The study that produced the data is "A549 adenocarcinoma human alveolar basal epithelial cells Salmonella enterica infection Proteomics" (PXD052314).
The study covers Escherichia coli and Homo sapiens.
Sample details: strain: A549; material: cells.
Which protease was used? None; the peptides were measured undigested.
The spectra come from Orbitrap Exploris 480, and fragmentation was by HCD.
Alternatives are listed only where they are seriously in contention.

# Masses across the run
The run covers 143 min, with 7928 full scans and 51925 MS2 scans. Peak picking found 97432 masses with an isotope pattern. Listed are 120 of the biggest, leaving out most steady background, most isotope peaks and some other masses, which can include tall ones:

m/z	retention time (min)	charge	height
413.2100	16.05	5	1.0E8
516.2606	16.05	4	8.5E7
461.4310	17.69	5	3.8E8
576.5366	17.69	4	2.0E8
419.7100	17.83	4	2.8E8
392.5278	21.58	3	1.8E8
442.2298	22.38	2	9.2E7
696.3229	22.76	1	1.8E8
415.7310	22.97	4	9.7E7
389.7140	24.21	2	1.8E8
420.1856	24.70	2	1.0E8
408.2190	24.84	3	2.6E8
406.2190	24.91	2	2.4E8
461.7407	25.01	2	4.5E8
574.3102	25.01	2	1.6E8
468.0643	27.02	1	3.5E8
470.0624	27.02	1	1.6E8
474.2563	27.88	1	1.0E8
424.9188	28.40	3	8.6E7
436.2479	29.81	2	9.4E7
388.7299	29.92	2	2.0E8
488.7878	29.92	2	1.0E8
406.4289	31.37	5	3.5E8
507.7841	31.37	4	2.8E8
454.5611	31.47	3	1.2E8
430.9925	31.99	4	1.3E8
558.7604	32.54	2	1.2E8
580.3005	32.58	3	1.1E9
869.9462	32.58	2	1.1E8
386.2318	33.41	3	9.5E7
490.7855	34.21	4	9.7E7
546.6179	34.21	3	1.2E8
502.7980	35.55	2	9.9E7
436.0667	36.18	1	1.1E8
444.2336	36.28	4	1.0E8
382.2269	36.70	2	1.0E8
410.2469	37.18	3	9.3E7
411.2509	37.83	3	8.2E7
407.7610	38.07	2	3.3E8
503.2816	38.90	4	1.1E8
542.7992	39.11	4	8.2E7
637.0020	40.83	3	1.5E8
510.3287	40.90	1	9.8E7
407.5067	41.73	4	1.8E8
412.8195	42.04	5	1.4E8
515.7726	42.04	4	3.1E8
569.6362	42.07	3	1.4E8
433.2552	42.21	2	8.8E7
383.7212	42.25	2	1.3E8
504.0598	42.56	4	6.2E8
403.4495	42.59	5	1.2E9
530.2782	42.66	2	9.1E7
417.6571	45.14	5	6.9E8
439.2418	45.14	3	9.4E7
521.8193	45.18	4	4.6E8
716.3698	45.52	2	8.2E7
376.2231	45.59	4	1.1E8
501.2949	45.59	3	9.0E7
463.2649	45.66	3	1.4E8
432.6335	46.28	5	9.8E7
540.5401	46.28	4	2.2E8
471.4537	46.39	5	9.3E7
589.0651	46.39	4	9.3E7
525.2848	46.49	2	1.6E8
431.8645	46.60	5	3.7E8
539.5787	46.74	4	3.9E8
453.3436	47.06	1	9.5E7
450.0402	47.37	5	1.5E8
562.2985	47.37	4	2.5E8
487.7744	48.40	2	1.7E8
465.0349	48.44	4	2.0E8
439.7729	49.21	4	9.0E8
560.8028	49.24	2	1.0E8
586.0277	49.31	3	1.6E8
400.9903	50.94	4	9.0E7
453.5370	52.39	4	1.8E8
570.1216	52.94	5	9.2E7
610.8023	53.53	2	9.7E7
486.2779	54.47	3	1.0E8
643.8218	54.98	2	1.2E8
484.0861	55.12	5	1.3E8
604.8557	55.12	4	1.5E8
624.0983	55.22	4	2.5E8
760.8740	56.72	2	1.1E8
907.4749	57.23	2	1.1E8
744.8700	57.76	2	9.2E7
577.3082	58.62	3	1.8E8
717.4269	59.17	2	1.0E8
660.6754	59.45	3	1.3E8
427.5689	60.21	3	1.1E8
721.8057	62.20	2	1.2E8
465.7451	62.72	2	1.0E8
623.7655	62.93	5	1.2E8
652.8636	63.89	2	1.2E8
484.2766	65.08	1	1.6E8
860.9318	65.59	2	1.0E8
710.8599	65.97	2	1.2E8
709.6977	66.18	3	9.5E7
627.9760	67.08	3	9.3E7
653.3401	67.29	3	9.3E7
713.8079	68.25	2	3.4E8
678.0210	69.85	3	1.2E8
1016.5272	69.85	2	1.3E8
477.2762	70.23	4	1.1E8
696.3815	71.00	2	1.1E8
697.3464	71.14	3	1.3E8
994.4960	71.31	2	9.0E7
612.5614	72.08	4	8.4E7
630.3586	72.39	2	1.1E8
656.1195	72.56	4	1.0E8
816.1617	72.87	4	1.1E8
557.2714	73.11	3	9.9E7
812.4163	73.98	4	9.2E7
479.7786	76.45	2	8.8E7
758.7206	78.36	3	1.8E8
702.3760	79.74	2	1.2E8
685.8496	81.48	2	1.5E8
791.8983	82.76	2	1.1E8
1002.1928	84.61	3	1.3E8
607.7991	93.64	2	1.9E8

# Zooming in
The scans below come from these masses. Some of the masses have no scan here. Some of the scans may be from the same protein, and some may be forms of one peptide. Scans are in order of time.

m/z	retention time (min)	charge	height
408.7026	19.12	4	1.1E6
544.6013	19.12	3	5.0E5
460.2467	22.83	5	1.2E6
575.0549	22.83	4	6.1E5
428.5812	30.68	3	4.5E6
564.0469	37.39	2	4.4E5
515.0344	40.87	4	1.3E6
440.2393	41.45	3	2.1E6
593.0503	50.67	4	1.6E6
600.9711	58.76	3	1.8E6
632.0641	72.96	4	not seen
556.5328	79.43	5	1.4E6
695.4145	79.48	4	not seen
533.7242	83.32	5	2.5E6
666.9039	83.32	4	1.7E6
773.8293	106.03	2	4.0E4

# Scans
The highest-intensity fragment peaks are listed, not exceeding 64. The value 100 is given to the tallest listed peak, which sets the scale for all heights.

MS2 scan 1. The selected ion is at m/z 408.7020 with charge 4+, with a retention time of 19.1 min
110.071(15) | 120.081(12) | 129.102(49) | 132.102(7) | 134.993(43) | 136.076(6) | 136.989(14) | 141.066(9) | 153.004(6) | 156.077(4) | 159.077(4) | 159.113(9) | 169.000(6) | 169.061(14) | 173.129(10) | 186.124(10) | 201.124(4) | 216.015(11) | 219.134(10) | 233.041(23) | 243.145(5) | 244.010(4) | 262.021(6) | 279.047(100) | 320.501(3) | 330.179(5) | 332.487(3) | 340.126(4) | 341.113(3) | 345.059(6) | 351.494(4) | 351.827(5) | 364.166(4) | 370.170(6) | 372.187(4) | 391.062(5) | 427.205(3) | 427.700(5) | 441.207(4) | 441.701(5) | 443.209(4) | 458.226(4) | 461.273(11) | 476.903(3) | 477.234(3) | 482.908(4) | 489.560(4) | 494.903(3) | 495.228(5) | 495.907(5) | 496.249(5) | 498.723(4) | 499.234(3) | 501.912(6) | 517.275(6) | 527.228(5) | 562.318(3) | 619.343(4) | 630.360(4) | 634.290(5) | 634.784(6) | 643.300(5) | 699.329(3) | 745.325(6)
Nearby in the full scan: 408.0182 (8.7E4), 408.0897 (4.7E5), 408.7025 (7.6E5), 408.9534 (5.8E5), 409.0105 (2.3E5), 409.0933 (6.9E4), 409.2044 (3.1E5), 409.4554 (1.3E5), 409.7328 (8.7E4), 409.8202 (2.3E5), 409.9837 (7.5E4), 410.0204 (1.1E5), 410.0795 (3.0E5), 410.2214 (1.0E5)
Best match: QGGDFTRHNGTGGKSI
P(correct): 90%
Lower-ranked matches: none
Source protein: Peptidyl-prolyl cis-trans isomerase A (PPIA, P62937)
Fragment matches: {"imm. H": 110.07, "imm. F": 120.08, "y1+": 132.10, "b2-NH3+": 169.06, "y2-H2O+": 201.12, "y2+": 219.13, "GGK internal": 243.15, "GGKS internal": 330.18, "b4-H2O+": 340.13, "b4-NH3+": 341.11, "y9-NH3++": 427.21, "b8-H2O++": 441.21, "b8-NH3++": 441.70, "y5+": 461.27, "y14+++": 482.91, "b9-NH3++": 498.72, "y15+++": 501.91, "b10-NH3++": 527.23, "y6+": 562.32, "y7+": 619.34, "b13-H2O++": 634.29, "b13-NH3++": 634.78, "b7-NH3+": 745.33}

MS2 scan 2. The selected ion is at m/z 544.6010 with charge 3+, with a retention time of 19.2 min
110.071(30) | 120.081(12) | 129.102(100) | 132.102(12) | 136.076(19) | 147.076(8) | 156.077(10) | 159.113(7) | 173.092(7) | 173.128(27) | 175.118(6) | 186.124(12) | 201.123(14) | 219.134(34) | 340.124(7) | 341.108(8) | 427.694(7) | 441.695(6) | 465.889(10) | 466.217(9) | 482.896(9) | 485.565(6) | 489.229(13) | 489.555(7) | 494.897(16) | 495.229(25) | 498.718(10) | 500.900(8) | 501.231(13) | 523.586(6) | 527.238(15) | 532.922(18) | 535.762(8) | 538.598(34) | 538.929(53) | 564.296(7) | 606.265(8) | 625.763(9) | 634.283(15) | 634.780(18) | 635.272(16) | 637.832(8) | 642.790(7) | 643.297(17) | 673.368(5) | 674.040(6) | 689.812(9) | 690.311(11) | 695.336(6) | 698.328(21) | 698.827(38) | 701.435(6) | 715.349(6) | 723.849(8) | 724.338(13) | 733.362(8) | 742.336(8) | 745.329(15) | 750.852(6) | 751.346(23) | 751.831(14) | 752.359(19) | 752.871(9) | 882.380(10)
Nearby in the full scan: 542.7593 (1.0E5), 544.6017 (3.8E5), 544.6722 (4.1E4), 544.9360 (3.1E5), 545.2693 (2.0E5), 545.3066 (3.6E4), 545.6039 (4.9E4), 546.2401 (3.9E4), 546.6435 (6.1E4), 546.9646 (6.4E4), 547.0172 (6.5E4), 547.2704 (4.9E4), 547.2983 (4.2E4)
Best match: QGGDFTRHNGTGGKSI
P(correct): 99%
Lower-ranked matches: none
Source protein: Peptidyl-prolyl cis-trans isomerase A (PPIA, P62937)
Fragment matches: {"imm. H": 110.07, "imm. F": 120.08, "y1+": 132.10, "GK internal": 186.12, "y2-H2O+": 201.12, "y2+": 219.13, "b4-H2O+": 340.12, "b4-NH3+": 341.11, "b8-NH3++": 441.70, "b9-NH3++": 498.72, "b10-NH3++": 527.24, "precursor-H2O+++": 538.60, "precursor-NH3+++": 538.93, "y11++": 564.30, "b12-NH3++": 606.27, "b13-H2O++": 634.28, "b13-NH3++": 634.78, "y12++": 637.83, "b13++": 643.30, "y13++": 695.34, "b14-H2O++": 698.33, "b14-NH3++": 698.83, "y14-NH3++": 715.35, "y14++": 723.85, "b15-NH3++": 742.34, "b7-NH3+": 745.33, "b15++": 750.85, "y15++": 752.36, "b8-NH3+": 882.38}

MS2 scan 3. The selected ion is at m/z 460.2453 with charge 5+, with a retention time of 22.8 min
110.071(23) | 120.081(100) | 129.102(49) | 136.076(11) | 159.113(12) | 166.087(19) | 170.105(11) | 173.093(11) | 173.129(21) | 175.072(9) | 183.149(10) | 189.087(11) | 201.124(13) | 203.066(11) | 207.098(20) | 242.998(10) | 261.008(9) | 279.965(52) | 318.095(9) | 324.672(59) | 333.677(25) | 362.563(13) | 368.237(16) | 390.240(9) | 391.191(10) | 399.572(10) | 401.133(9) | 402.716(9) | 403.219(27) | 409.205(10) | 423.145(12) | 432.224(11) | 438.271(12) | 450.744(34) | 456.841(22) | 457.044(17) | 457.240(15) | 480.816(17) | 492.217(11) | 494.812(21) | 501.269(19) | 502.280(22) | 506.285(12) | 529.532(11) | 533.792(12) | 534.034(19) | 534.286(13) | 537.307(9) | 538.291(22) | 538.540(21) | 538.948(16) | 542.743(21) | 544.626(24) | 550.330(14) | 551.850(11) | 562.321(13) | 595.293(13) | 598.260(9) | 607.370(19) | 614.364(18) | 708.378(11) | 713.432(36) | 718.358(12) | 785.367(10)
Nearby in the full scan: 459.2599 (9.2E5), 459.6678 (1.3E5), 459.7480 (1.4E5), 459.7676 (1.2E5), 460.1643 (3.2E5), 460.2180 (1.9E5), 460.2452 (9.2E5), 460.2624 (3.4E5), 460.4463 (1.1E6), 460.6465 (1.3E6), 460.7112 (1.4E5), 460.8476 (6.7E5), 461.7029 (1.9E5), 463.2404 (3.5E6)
Best match: VHTRRPKLPQTSDDEKKDF
P(correct): 99%
Lower-ranked matches: none
Source protein: SRA stem-loop-interacting RNA-binding protein, mitochondrial (SLIRP, Q9GZT3)
Fragment matches: {"imm. H": 110.07, "imm. F": 120.08, "y1+": 166.09, "SDD internal": 318.10, "y5-H2O++": 324.67, "y5++": 333.68, "b9+++": 362.56, "y6++": 391.19, "y3+": 409.21, "b7++": 438.27, "precursor-NH3^5": 456.84, "precursor-NH3^5 M+1": 457.04, "y8++": 492.22, "b8++": 494.81, "DEKK internal": 501.27, "b13+++": 506.29, "y4+": 537.31, "y9++": 542.74, "b14+++": 544.63, "y10-NH3++": 598.26, "b10++": 607.37}

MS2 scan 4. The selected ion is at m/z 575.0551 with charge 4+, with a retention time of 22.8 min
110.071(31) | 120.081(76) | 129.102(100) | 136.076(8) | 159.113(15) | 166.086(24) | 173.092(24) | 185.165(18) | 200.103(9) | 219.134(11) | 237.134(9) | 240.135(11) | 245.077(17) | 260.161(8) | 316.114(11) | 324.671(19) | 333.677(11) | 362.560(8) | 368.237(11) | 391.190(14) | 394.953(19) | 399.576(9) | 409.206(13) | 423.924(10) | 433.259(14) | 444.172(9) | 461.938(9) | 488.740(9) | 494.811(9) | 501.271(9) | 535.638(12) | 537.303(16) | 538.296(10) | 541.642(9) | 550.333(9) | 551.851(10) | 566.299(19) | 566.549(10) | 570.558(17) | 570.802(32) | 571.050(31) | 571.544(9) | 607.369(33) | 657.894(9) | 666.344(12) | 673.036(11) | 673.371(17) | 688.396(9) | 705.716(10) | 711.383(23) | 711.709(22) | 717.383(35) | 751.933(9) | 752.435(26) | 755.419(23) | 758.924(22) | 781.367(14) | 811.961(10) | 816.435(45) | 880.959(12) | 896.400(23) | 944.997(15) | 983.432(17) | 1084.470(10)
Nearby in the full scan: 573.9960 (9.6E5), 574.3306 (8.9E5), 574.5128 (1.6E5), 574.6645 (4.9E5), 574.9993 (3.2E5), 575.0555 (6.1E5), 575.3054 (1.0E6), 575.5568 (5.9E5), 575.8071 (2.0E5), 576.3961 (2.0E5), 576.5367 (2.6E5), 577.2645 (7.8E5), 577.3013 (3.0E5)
The same neutral mass as scan 3, in a different charge state and at about the same time. Shared peaks include scan 3's b8++, b9+++, b10++, y1+, y3+, y4+, y5++ and y6++.
Best match: VHTRRPKLPQTSDDEKKDF
P(correct): 99%
Lower-ranked matches: none
Source protein: SRA stem-loop-interacting RNA-binding protein, mitochondrial (SLIRP, Q9GZT3)
Fragment matches: {"imm. H": 110.07, "imm. F": 120.08, "y1+": 166.09, "b2+": 237.13, "DE internal": 245.08, "y5-H2O++": 324.67, "y5++": 333.68, "b9+++": 362.56, "y6++": 391.19, "y3+": 409.21, "b8++": 494.81, "y4+": 537.30, "precursor-H2O++++": 570.56, "precursor-NH3++++": 570.80, "precursor-NH3++++ M+1": 571.05, "b10++": 607.37, "b11++": 657.89, "y5+": 666.34, "b17+++": 673.04, "b17+++ M+1": 673.37, "b18+++": 711.38, "b13++": 758.92, "y6+": 781.37, "b14++": 816.44, "b15++": 880.96, "y7+": 896.40, "b16++": 945.00, "y8+": 983.43, "y9+": 1084.47}

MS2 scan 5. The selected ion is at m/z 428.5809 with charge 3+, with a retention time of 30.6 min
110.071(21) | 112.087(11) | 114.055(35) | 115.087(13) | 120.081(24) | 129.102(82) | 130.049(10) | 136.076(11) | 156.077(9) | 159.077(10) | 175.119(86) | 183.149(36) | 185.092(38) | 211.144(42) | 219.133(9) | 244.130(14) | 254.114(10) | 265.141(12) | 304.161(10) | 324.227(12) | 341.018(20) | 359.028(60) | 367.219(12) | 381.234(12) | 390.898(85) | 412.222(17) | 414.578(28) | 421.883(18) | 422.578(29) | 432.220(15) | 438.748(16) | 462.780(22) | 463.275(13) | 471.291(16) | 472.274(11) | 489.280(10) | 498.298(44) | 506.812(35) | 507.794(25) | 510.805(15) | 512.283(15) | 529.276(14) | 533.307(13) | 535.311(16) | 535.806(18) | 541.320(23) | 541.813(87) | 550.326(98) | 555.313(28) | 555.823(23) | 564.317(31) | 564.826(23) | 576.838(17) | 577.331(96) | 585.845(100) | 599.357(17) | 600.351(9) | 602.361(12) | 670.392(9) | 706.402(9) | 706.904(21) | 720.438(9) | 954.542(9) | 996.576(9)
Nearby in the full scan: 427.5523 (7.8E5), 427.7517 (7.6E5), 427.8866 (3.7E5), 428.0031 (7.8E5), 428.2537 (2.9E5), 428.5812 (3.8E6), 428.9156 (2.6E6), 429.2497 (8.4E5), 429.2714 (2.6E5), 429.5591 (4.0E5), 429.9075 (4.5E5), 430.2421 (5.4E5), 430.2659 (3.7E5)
Best match: (ac)-AASAARGAAALRR
P(correct): 90%
Lower-ranked matches: none
Source protein: SRA stem-loop-interacting RNA-binding protein, mitochondrial (SLIRP, Q9GZT3)
Fragment matches: {"imm. R-NH3": 112.09, "b1+": 114.06, "AS internal": 159.08, "y1+": 175.12, "b2+": 185.09, "a3+": 244.13, "b3-H2O+": 254.11, "y11+++": 367.22, "y12+++": 390.90, "precursor-H2O+++": 422.58, "y9-NH3++": 462.78, "y9++": 471.29, "y10-NH3++": 498.30, "y10++": 506.81, "y11-H2O++": 541.32, "y11-NH3++": 541.81, "y11++": 550.33, "b12++": 555.31, "y12-H2O++": 576.84, "y12-NH3++": 577.33, "y12++": 585.85}

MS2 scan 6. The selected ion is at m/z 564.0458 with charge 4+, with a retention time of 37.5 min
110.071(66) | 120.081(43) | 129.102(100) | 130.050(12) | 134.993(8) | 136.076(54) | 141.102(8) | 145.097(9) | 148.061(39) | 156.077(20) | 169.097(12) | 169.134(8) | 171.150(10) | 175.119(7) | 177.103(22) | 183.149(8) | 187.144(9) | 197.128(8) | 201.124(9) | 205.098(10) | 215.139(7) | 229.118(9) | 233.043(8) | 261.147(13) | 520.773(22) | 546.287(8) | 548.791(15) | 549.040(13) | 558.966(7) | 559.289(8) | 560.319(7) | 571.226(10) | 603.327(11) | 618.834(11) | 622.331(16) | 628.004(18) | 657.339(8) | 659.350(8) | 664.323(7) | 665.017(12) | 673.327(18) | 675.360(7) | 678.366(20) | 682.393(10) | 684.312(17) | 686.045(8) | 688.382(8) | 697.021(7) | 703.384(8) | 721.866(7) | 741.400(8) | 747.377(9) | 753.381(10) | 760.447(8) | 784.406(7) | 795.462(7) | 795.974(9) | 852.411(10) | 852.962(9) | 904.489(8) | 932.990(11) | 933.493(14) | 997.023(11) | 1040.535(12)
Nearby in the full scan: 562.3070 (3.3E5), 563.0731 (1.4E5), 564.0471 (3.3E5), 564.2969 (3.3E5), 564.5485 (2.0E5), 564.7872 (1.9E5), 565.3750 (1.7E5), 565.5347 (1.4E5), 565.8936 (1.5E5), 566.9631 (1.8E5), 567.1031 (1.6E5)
Best match: FGSRNGKTSKKITIADCGQLE
P(correct): 90%
Lower-ranked matches: none
Source protein: Peptidyl-prolyl cis-trans isomerase A (PPIA, P62937)
Fragment matches: {"imm. F": 120.08, "y1-H2O+": 130.05, "y1+": 148.06, "a2+": 177.10, "b2+": 205.10, "y2+": 261.15, "b17+++": 603.33, "b18+++": 622.33, "b19+++": 665.02, "y13++": 703.38, "b7+": 747.38, "b15++": 795.46, "b16++": 852.96, "b17++": 904.49, "b18++": 932.99, "b18++ M+1": 933.49, "b19++": 997.02}

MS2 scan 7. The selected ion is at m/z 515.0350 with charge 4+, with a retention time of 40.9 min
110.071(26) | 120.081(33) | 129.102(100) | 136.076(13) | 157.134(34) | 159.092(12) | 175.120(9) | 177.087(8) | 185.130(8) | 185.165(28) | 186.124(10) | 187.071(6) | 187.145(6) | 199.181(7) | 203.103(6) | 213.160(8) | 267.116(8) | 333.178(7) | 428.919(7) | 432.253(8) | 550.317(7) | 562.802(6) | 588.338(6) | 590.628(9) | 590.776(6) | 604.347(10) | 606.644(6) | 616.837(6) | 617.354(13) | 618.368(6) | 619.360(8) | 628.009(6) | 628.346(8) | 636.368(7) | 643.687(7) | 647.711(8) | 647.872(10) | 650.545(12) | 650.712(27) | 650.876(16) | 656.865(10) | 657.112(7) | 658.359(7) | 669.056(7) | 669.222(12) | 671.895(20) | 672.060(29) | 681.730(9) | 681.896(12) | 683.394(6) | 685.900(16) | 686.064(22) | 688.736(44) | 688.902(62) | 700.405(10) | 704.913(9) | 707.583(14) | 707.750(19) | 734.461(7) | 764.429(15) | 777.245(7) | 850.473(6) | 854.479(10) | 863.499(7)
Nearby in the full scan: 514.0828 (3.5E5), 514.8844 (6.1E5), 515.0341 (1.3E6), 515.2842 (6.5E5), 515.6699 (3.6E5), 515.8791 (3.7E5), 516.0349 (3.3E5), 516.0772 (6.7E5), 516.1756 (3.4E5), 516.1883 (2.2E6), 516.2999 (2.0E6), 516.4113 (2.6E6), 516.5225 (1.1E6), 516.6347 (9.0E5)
Best match: KTEWLDGKHVVFGKVKEG
P(correct): 99%
Lower-ranked matches: none
Source protein: Peptidyl-prolyl cis-trans isomerase A (PPIA, P62937)
Fragment matches: {"imm. H": 110.07, "imm. F": 120.08, "imm. W": 159.09, "y2-H2O+": 187.07, "y3+": 333.18, "y12+++": 428.92, "y10++": 550.32, "y6+": 617.35, "y17+++": 643.69, "b5+": 658.36, "y7+": 764.43, "y8+": 863.50}

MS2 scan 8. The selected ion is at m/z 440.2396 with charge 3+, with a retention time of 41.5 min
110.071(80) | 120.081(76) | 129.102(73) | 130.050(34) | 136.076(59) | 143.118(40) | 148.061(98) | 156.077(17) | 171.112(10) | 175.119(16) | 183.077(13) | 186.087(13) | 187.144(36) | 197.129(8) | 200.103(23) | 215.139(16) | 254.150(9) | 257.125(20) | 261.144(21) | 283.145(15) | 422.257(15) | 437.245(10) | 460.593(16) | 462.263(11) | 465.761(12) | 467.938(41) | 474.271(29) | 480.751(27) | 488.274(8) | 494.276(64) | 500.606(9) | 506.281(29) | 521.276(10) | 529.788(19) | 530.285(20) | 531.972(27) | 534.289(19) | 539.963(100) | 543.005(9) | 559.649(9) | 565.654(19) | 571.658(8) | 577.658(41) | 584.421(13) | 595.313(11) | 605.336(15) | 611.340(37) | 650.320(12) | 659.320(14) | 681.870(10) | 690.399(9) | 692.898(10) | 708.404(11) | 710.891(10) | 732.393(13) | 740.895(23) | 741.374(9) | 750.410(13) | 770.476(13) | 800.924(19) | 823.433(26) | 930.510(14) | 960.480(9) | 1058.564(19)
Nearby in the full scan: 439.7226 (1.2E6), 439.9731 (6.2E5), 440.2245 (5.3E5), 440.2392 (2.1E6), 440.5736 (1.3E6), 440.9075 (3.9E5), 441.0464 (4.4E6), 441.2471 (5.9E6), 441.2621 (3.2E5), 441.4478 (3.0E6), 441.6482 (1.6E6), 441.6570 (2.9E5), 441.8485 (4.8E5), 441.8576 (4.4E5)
Relative to scan 6, this peptide measures about 934.46 Da lighter. Recurring here: that scan's y1+ and y2+. Shifted by that mass, divided by the ion's charge: that scan's b18++ to 465.76 (b9++ here), b19++ to 529.79 (b10++ here).
Best match: KKITIADCGQLE
P(correct): 99%
Lower-ranked matches: none
Source protein: Peptidyl-prolyl cis-trans isomerase A (PPIA, P62937)
Fragment matches: {"b2++": 129.10, "y1-H2O+": 130.05, "y1+": 148.06, "y2+": 261.14, "b8++": 437.25, "b9++": 465.76, "b10-NH3++": 521.28, "b10++": 529.79, "b10++ M+1": 530.29, "b5+": 584.42, "b7+": 770.48, "b9+": 930.51, "b10+": 1058.56}

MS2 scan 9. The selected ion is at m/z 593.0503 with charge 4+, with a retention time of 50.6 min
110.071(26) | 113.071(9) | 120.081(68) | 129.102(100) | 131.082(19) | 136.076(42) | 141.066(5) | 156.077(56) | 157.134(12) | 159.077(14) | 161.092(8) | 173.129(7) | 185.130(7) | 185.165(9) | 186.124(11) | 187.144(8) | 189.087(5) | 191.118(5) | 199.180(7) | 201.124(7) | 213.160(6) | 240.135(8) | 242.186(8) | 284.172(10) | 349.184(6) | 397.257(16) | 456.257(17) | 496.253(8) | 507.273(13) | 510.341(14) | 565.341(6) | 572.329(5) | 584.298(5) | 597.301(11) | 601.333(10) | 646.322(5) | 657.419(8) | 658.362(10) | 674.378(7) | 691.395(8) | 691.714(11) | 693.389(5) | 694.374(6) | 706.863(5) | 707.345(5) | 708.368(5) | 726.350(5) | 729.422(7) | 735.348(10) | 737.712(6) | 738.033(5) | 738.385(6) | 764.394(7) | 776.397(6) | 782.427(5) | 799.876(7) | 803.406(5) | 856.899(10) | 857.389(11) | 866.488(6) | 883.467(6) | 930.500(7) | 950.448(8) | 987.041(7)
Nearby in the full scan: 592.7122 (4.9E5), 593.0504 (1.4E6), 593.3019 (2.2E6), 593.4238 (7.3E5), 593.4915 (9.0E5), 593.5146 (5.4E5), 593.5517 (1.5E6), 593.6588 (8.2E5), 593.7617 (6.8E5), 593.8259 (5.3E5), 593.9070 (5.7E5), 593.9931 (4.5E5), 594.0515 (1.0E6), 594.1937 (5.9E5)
Best match: GTGGKSIYGEKFEDENFILKH
P(correct): 99%
Lower-ranked matches: none
Source protein: Peptidyl-prolyl cis-trans isomerase A (PPIA, P62937)
Fragment matches: {"imm. H": 110.07, "imm. F": 120.08, "a2+": 131.08, "imm. Y": 136.08, "b2-H2O+": 141.07, "y1+": 156.08, "b2+": 159.08, "SI-CO internal": 173.13, "GK internal": 186.12, "SI internal": 201.12, "LK internal": 242.19, "y2+": 284.17, "y3+": 397.26, "y4+": 510.34, "b7-NH3+": 584.30, "b7+": 601.33, "y10++": 646.32, "y5+": 657.42, "b14-H2O++": 726.35, "b14++": 735.35, "y19+++": 737.71, "b8+": 764.39, "b15++": 799.88, "y13++": 803.41, "b16++": 856.90, "y7-NH3+": 883.47, "b10+": 950.45}

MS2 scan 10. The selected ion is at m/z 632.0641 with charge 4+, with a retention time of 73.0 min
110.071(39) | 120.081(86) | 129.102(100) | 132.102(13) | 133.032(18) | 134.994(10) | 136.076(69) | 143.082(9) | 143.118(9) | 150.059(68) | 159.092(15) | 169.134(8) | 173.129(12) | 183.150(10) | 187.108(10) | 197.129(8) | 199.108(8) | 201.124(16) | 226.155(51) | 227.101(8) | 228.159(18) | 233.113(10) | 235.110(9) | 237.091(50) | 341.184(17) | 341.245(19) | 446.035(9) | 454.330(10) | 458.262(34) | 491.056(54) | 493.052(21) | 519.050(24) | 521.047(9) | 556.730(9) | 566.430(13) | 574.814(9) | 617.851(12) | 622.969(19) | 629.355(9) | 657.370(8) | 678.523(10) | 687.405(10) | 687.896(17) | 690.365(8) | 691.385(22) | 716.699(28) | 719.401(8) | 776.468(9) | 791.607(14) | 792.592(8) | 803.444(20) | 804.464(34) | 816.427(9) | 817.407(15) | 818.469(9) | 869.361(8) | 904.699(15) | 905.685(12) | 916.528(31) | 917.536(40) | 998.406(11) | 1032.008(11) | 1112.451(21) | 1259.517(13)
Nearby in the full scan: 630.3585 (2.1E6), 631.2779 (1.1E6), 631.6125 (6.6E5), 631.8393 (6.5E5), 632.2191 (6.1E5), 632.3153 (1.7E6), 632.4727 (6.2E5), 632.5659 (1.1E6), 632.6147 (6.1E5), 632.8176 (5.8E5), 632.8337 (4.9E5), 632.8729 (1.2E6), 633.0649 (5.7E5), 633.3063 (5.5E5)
Best match: YGEKFEDENFILKHTGPGILSM
P(correct): 90%
Lower-ranked matches: none
Source protein: Peptidyl-prolyl cis-trans isomerase A (PPIA, P62937)
Fragment matches: {"imm. H": 110.07, "imm. F": 120.08, "imm. Y": 136.08, "y1+": 150.06, "y2+": 237.09, "b9++": 556.73, "b7+": 869.36, "b8+": 998.41, "b18++": 1032.01, "b9+": 1112.45, "b10+": 1259.52}

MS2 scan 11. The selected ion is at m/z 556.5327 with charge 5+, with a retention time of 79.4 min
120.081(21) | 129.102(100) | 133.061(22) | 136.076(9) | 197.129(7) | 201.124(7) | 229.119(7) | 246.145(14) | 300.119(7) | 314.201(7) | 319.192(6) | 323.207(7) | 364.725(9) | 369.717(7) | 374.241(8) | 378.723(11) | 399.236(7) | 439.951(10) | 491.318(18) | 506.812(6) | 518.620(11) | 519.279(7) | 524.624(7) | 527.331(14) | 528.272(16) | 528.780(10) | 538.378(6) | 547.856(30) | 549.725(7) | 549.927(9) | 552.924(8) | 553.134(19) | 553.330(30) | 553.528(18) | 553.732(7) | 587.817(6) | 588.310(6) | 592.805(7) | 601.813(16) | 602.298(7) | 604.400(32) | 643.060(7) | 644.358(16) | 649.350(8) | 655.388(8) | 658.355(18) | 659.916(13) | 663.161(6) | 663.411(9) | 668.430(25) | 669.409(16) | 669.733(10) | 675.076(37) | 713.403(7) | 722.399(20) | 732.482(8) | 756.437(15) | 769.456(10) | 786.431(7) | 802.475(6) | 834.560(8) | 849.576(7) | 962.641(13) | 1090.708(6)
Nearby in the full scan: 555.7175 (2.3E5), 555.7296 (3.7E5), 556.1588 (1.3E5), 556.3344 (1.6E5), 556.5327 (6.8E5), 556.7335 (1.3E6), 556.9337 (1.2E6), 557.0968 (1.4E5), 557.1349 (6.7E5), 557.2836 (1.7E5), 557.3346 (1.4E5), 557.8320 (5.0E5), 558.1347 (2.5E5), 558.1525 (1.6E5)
Best match: (ac)-SLRKQTPSDFLKQIIGRPVVVKLN
P(correct): 99%
Lower-ranked matches: none
Source protein: U6 snRNA-associated Sm-like protein LSm6 (LSM6, P62312)
Fragment matches: {"imm. F": 120.08, "y1+": 133.06, "PV internal": 197.13, "y2-NH3+": 229.12, "y2+": 246.15, "PSD internal": 300.12, "b5-H2O++": 319.19, "b6-H2O++": 369.72, "y3+": 374.24, "b6++": 378.72, "b3+": 399.24, "y9++": 491.32, "b9-H2O++": 519.28, "b13+++": 524.62, "b4+": 527.33, "y10++": 547.86, "precursor-NH3^5": 553.13, "precursor-NH3^5 M+1": 553.33, "precursor-NH3^5 M+2": 553.53, "precursor-NH3^5 M+3": 553.73, "b10-H2O++": 592.81, "b10++": 601.81, "y11++": 604.40, "b11-H2O++": 649.35, "b5+": 655.39, "b11++": 658.36, "y12-NH3++": 659.92, "y12++": 668.43, "y18+++": 675.08, "b12-H2O++": 713.40, "b12++": 722.40, "y13++": 732.48, "b6+": 756.44, "b20+++": 769.46, "b13++": 786.43, "b21+++": 802.48}

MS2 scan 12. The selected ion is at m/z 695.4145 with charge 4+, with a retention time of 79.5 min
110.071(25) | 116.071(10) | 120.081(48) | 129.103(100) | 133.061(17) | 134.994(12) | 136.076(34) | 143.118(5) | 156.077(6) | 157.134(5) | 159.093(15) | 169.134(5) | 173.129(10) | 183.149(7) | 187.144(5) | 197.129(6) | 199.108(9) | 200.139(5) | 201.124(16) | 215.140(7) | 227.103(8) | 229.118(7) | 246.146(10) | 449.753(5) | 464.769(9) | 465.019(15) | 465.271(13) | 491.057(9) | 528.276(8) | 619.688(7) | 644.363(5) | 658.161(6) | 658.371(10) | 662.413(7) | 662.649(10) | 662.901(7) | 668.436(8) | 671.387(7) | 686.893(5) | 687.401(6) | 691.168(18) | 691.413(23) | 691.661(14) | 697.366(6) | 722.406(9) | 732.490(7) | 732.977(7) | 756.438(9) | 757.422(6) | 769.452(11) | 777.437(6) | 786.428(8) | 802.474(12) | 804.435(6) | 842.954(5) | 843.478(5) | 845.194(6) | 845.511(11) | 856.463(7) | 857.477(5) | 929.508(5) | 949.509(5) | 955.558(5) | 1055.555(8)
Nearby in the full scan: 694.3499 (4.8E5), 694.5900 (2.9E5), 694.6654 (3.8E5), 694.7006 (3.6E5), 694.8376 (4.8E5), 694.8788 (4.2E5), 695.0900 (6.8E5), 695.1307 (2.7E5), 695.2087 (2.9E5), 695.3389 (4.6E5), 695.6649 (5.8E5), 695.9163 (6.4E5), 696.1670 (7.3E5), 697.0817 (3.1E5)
The same neutral mass as scan 11, at another charge and at about the same time. The peaks in common include scan 11's b6+, b12++, b13++, b20+++, b21+++, y1+, y2+ and y12++.
Best match: (ac)-SLRKQTPSDFLKQIIGRPVVVKLN
P(correct): 90%
Lower-ranked matches: none
Source protein: U6 snRNA-associated Sm-like protein LSm6 (LSM6, P62312)
Fragment matches: {"imm. F": 120.08, "y1+": 133.06, "a2+": 215.14, "y2-NH3+": 229.12, "y2+": 246.15, "b9++": 528.28, "y12++": 668.44, "precursor-NH3++++": 691.17, "precursor-NH3++++ M+1": 691.41, "precursor-NH3++++ M+2": 691.66, "b12++": 722.41, "b6+": 756.44, "b20+++": 769.45, "b13-H2O++": 777.44, "b13++": 786.43, "b21+++": 802.47, "b9+": 1055.56}

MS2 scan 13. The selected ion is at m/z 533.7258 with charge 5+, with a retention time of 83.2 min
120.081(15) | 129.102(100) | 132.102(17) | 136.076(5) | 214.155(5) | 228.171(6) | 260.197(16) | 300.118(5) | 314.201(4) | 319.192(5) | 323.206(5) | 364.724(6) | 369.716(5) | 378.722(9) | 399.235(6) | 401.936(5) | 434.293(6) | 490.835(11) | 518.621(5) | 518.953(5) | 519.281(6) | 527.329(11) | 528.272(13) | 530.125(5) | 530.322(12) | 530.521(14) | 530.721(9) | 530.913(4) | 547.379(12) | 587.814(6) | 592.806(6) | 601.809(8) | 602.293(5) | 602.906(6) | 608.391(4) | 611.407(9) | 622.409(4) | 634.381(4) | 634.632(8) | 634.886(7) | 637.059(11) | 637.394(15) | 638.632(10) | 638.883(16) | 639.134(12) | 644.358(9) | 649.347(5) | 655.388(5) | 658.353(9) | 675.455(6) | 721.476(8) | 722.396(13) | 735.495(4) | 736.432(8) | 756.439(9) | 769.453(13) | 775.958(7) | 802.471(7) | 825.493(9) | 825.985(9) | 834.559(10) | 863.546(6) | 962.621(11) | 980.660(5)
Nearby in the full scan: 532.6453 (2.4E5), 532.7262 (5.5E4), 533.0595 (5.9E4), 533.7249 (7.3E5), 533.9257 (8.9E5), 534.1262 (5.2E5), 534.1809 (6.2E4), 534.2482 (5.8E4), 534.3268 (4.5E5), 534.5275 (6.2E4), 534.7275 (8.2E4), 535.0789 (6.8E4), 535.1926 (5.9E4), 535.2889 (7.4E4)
Relative to scan 11, the neutral mass is about 114.03 Da lighter. Shared peaks include that scan's b5+, b6+, b6++, b10++, b11++, b12++, b20+++ and b21+++. Shifted by that mass, divided by the ion's charge: scan 11's y9++ to 434.29 (y8++ here), y10++ to 490.84 (y9++ here), y11++ to 547.38 (y10++ here), y12++ to 611.41 (y11++ here), y13++ to 675.46 (y12++ here).
Best match: (ac)-SLRKQTPSDFLKQIIGRPVVVKL
P(correct): 99%
Lower-ranked matches: none
Source protein: U6 snRNA-associated Sm-like protein LSm6 (LSM6, P62312)
Fragment matches: {"imm. F": 120.08, "y1+": 132.10, "VK internal": 228.17, "y2+": 260.20, "PSD internal": 300.12, "b5-H2O++": 319.19, "b6-H2O++": 369.72, "b6++": 378.72, "b3+": 399.24, "y8++": 434.29, "y9++": 490.84, "b4+": 527.33, "b9++": 528.27, "precursor-H2O^5": 530.13, "precursor-NH3^5": 530.32, "precursor-NH3^5 M+1": 530.52, "precursor-NH3^5 M+2": 530.72, "y10++": 547.38, "b10-H2O++": 592.81, "b10++": 601.81, "y11++": 611.41, "y17+++": 637.06, "y17+++ M+1": 637.39, "b11-H2O++": 649.35, "b5+": 655.39, "b11++": 658.35, "y12++": 675.46, "b12++": 722.40, "b19+++": 736.43, "b6+": 756.44, "b20+++": 769.45, "b21+++": 802.47, "y9+": 980.66}

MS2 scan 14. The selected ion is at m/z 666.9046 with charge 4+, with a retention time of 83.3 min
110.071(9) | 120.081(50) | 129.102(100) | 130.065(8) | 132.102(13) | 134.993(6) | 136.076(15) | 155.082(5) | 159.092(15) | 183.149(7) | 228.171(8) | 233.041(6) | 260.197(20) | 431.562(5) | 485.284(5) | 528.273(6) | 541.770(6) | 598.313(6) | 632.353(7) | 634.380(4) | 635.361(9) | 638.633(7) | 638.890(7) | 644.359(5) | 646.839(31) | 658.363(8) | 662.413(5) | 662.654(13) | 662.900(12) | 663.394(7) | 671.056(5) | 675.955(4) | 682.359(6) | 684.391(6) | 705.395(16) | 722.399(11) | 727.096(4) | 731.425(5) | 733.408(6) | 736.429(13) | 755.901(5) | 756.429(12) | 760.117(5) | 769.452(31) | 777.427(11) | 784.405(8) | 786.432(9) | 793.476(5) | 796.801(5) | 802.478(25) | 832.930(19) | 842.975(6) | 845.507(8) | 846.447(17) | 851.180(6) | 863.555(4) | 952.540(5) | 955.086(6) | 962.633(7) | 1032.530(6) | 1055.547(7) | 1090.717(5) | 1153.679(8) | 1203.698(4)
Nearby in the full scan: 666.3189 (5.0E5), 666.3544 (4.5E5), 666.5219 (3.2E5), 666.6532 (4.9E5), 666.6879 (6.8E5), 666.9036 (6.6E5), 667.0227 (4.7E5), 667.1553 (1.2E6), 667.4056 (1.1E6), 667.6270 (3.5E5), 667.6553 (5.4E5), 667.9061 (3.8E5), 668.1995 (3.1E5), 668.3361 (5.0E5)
Same neutral mass as scan 13, in a different charge state and at about the same time. The peaks in common include scan 13's b9++, b11++, b12++, b19+++, b20+++, b21+++, y1+ and y2+.
Best match: (ac)-SLRKQTPSDFLKQIIGRPVVVKL
P(correct): 99%
Lower-ranked matches: none
Source protein: U6 snRNA-associated Sm-like protein LSm6 (LSM6, P62312)
Fragment matches: {"imm. F": 120.08, "y1+": 132.10, "y2+": 260.20, "b9++": 528.27, "b11++": 658.36, "precursor-NH3++++": 662.65, "precursor-NH3++++ M+1": 662.90, "b17+++": 671.06, "b12++": 722.40, "b19+++": 736.43, "b6+": 756.43, "b20+++": 769.45, "b13-H2O++": 777.43, "b13++": 786.43, "b21+++": 802.48, "b14++": 842.98, "y17++": 955.09, "b9+": 1055.55, "b20++": 1153.68}

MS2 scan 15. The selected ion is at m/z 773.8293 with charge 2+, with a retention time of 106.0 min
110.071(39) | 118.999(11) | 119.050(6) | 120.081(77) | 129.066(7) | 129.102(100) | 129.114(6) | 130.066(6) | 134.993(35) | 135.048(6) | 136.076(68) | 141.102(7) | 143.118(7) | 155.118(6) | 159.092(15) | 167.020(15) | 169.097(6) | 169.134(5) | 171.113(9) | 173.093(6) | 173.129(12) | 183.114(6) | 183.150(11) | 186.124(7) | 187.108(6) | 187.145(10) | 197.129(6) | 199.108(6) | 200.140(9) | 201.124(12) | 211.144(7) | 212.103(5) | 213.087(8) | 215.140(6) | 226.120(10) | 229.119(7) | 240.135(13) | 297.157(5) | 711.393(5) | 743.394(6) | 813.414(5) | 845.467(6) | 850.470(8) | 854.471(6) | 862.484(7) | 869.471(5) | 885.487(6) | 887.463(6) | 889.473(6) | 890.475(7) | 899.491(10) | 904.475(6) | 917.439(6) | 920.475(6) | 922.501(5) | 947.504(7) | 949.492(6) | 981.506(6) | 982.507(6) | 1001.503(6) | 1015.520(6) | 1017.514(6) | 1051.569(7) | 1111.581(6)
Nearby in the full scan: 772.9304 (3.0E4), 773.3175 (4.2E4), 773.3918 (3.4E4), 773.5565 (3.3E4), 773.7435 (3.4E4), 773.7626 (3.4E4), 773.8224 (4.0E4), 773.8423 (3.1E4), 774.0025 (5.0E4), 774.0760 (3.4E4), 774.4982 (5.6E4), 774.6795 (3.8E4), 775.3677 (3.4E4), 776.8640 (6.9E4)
Best match: not identified

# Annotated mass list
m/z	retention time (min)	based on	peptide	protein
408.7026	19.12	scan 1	QGGDFTRHNGTGGKSI	PPIA
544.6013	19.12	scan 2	QGGDFTRHNGTGGKSI	PPIA
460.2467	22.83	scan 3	VHTRRPKLPQTSDDEKKDF	SLIRP
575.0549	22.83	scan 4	VHTRRPKLPQTSDDEKKDF	SLIRP
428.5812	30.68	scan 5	(ac)-AASAARGAAALRR	SLIRP
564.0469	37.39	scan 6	FGSRNGKTSKKITIADCGQLE	PPIA
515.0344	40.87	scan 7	KTEWLDGKHVVFGKVKEG	PPIA
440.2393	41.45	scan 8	KKITIADCGQLE	PPIA
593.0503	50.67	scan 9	GTGGKSIYGEKFEDENFILKH	PPIA
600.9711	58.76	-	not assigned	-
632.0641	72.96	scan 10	YGEKFEDENFILKHTGPGILSM	PPIA
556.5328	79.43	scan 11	(ac)-SLRKQTPSDFLKQIIGRPVVVKLN	LSM6
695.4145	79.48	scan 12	(ac)-SLRKQTPSDFLKQIIGRPVVVKLN	LSM6
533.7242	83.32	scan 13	(ac)-SLRKQTPSDFLKQIIGRPVVVKL	LSM6
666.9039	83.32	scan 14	(ac)-SLRKQTPSDFLKQIIGRPVVVKL	LSM6
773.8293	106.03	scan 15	not assigned	-

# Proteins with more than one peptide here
- Scans 1, 2, 6, 7, 8, 9 and 10: 6 peptides of Peptidyl-prolyl cis-trans isomerase A (PPIA, P62937). These scans cover residues 63-100, 118-135 and 145-165 of its 165 residues.
- Scans 3, 4 and 5: 2 peptides of SRA stem-loop-interacting RNA-binding protein, mitochondrial (SLIRP, Q9GZT3). These scans cover residues 2-14 and 91-109 of its 109 residues.
- Scans 11, 12, 13 and 14: 2 peptides of U6 snRNA-associated Sm-like protein LSm6 (LSM6, P62312). These scans cover residues 2-25 of its 80 residues.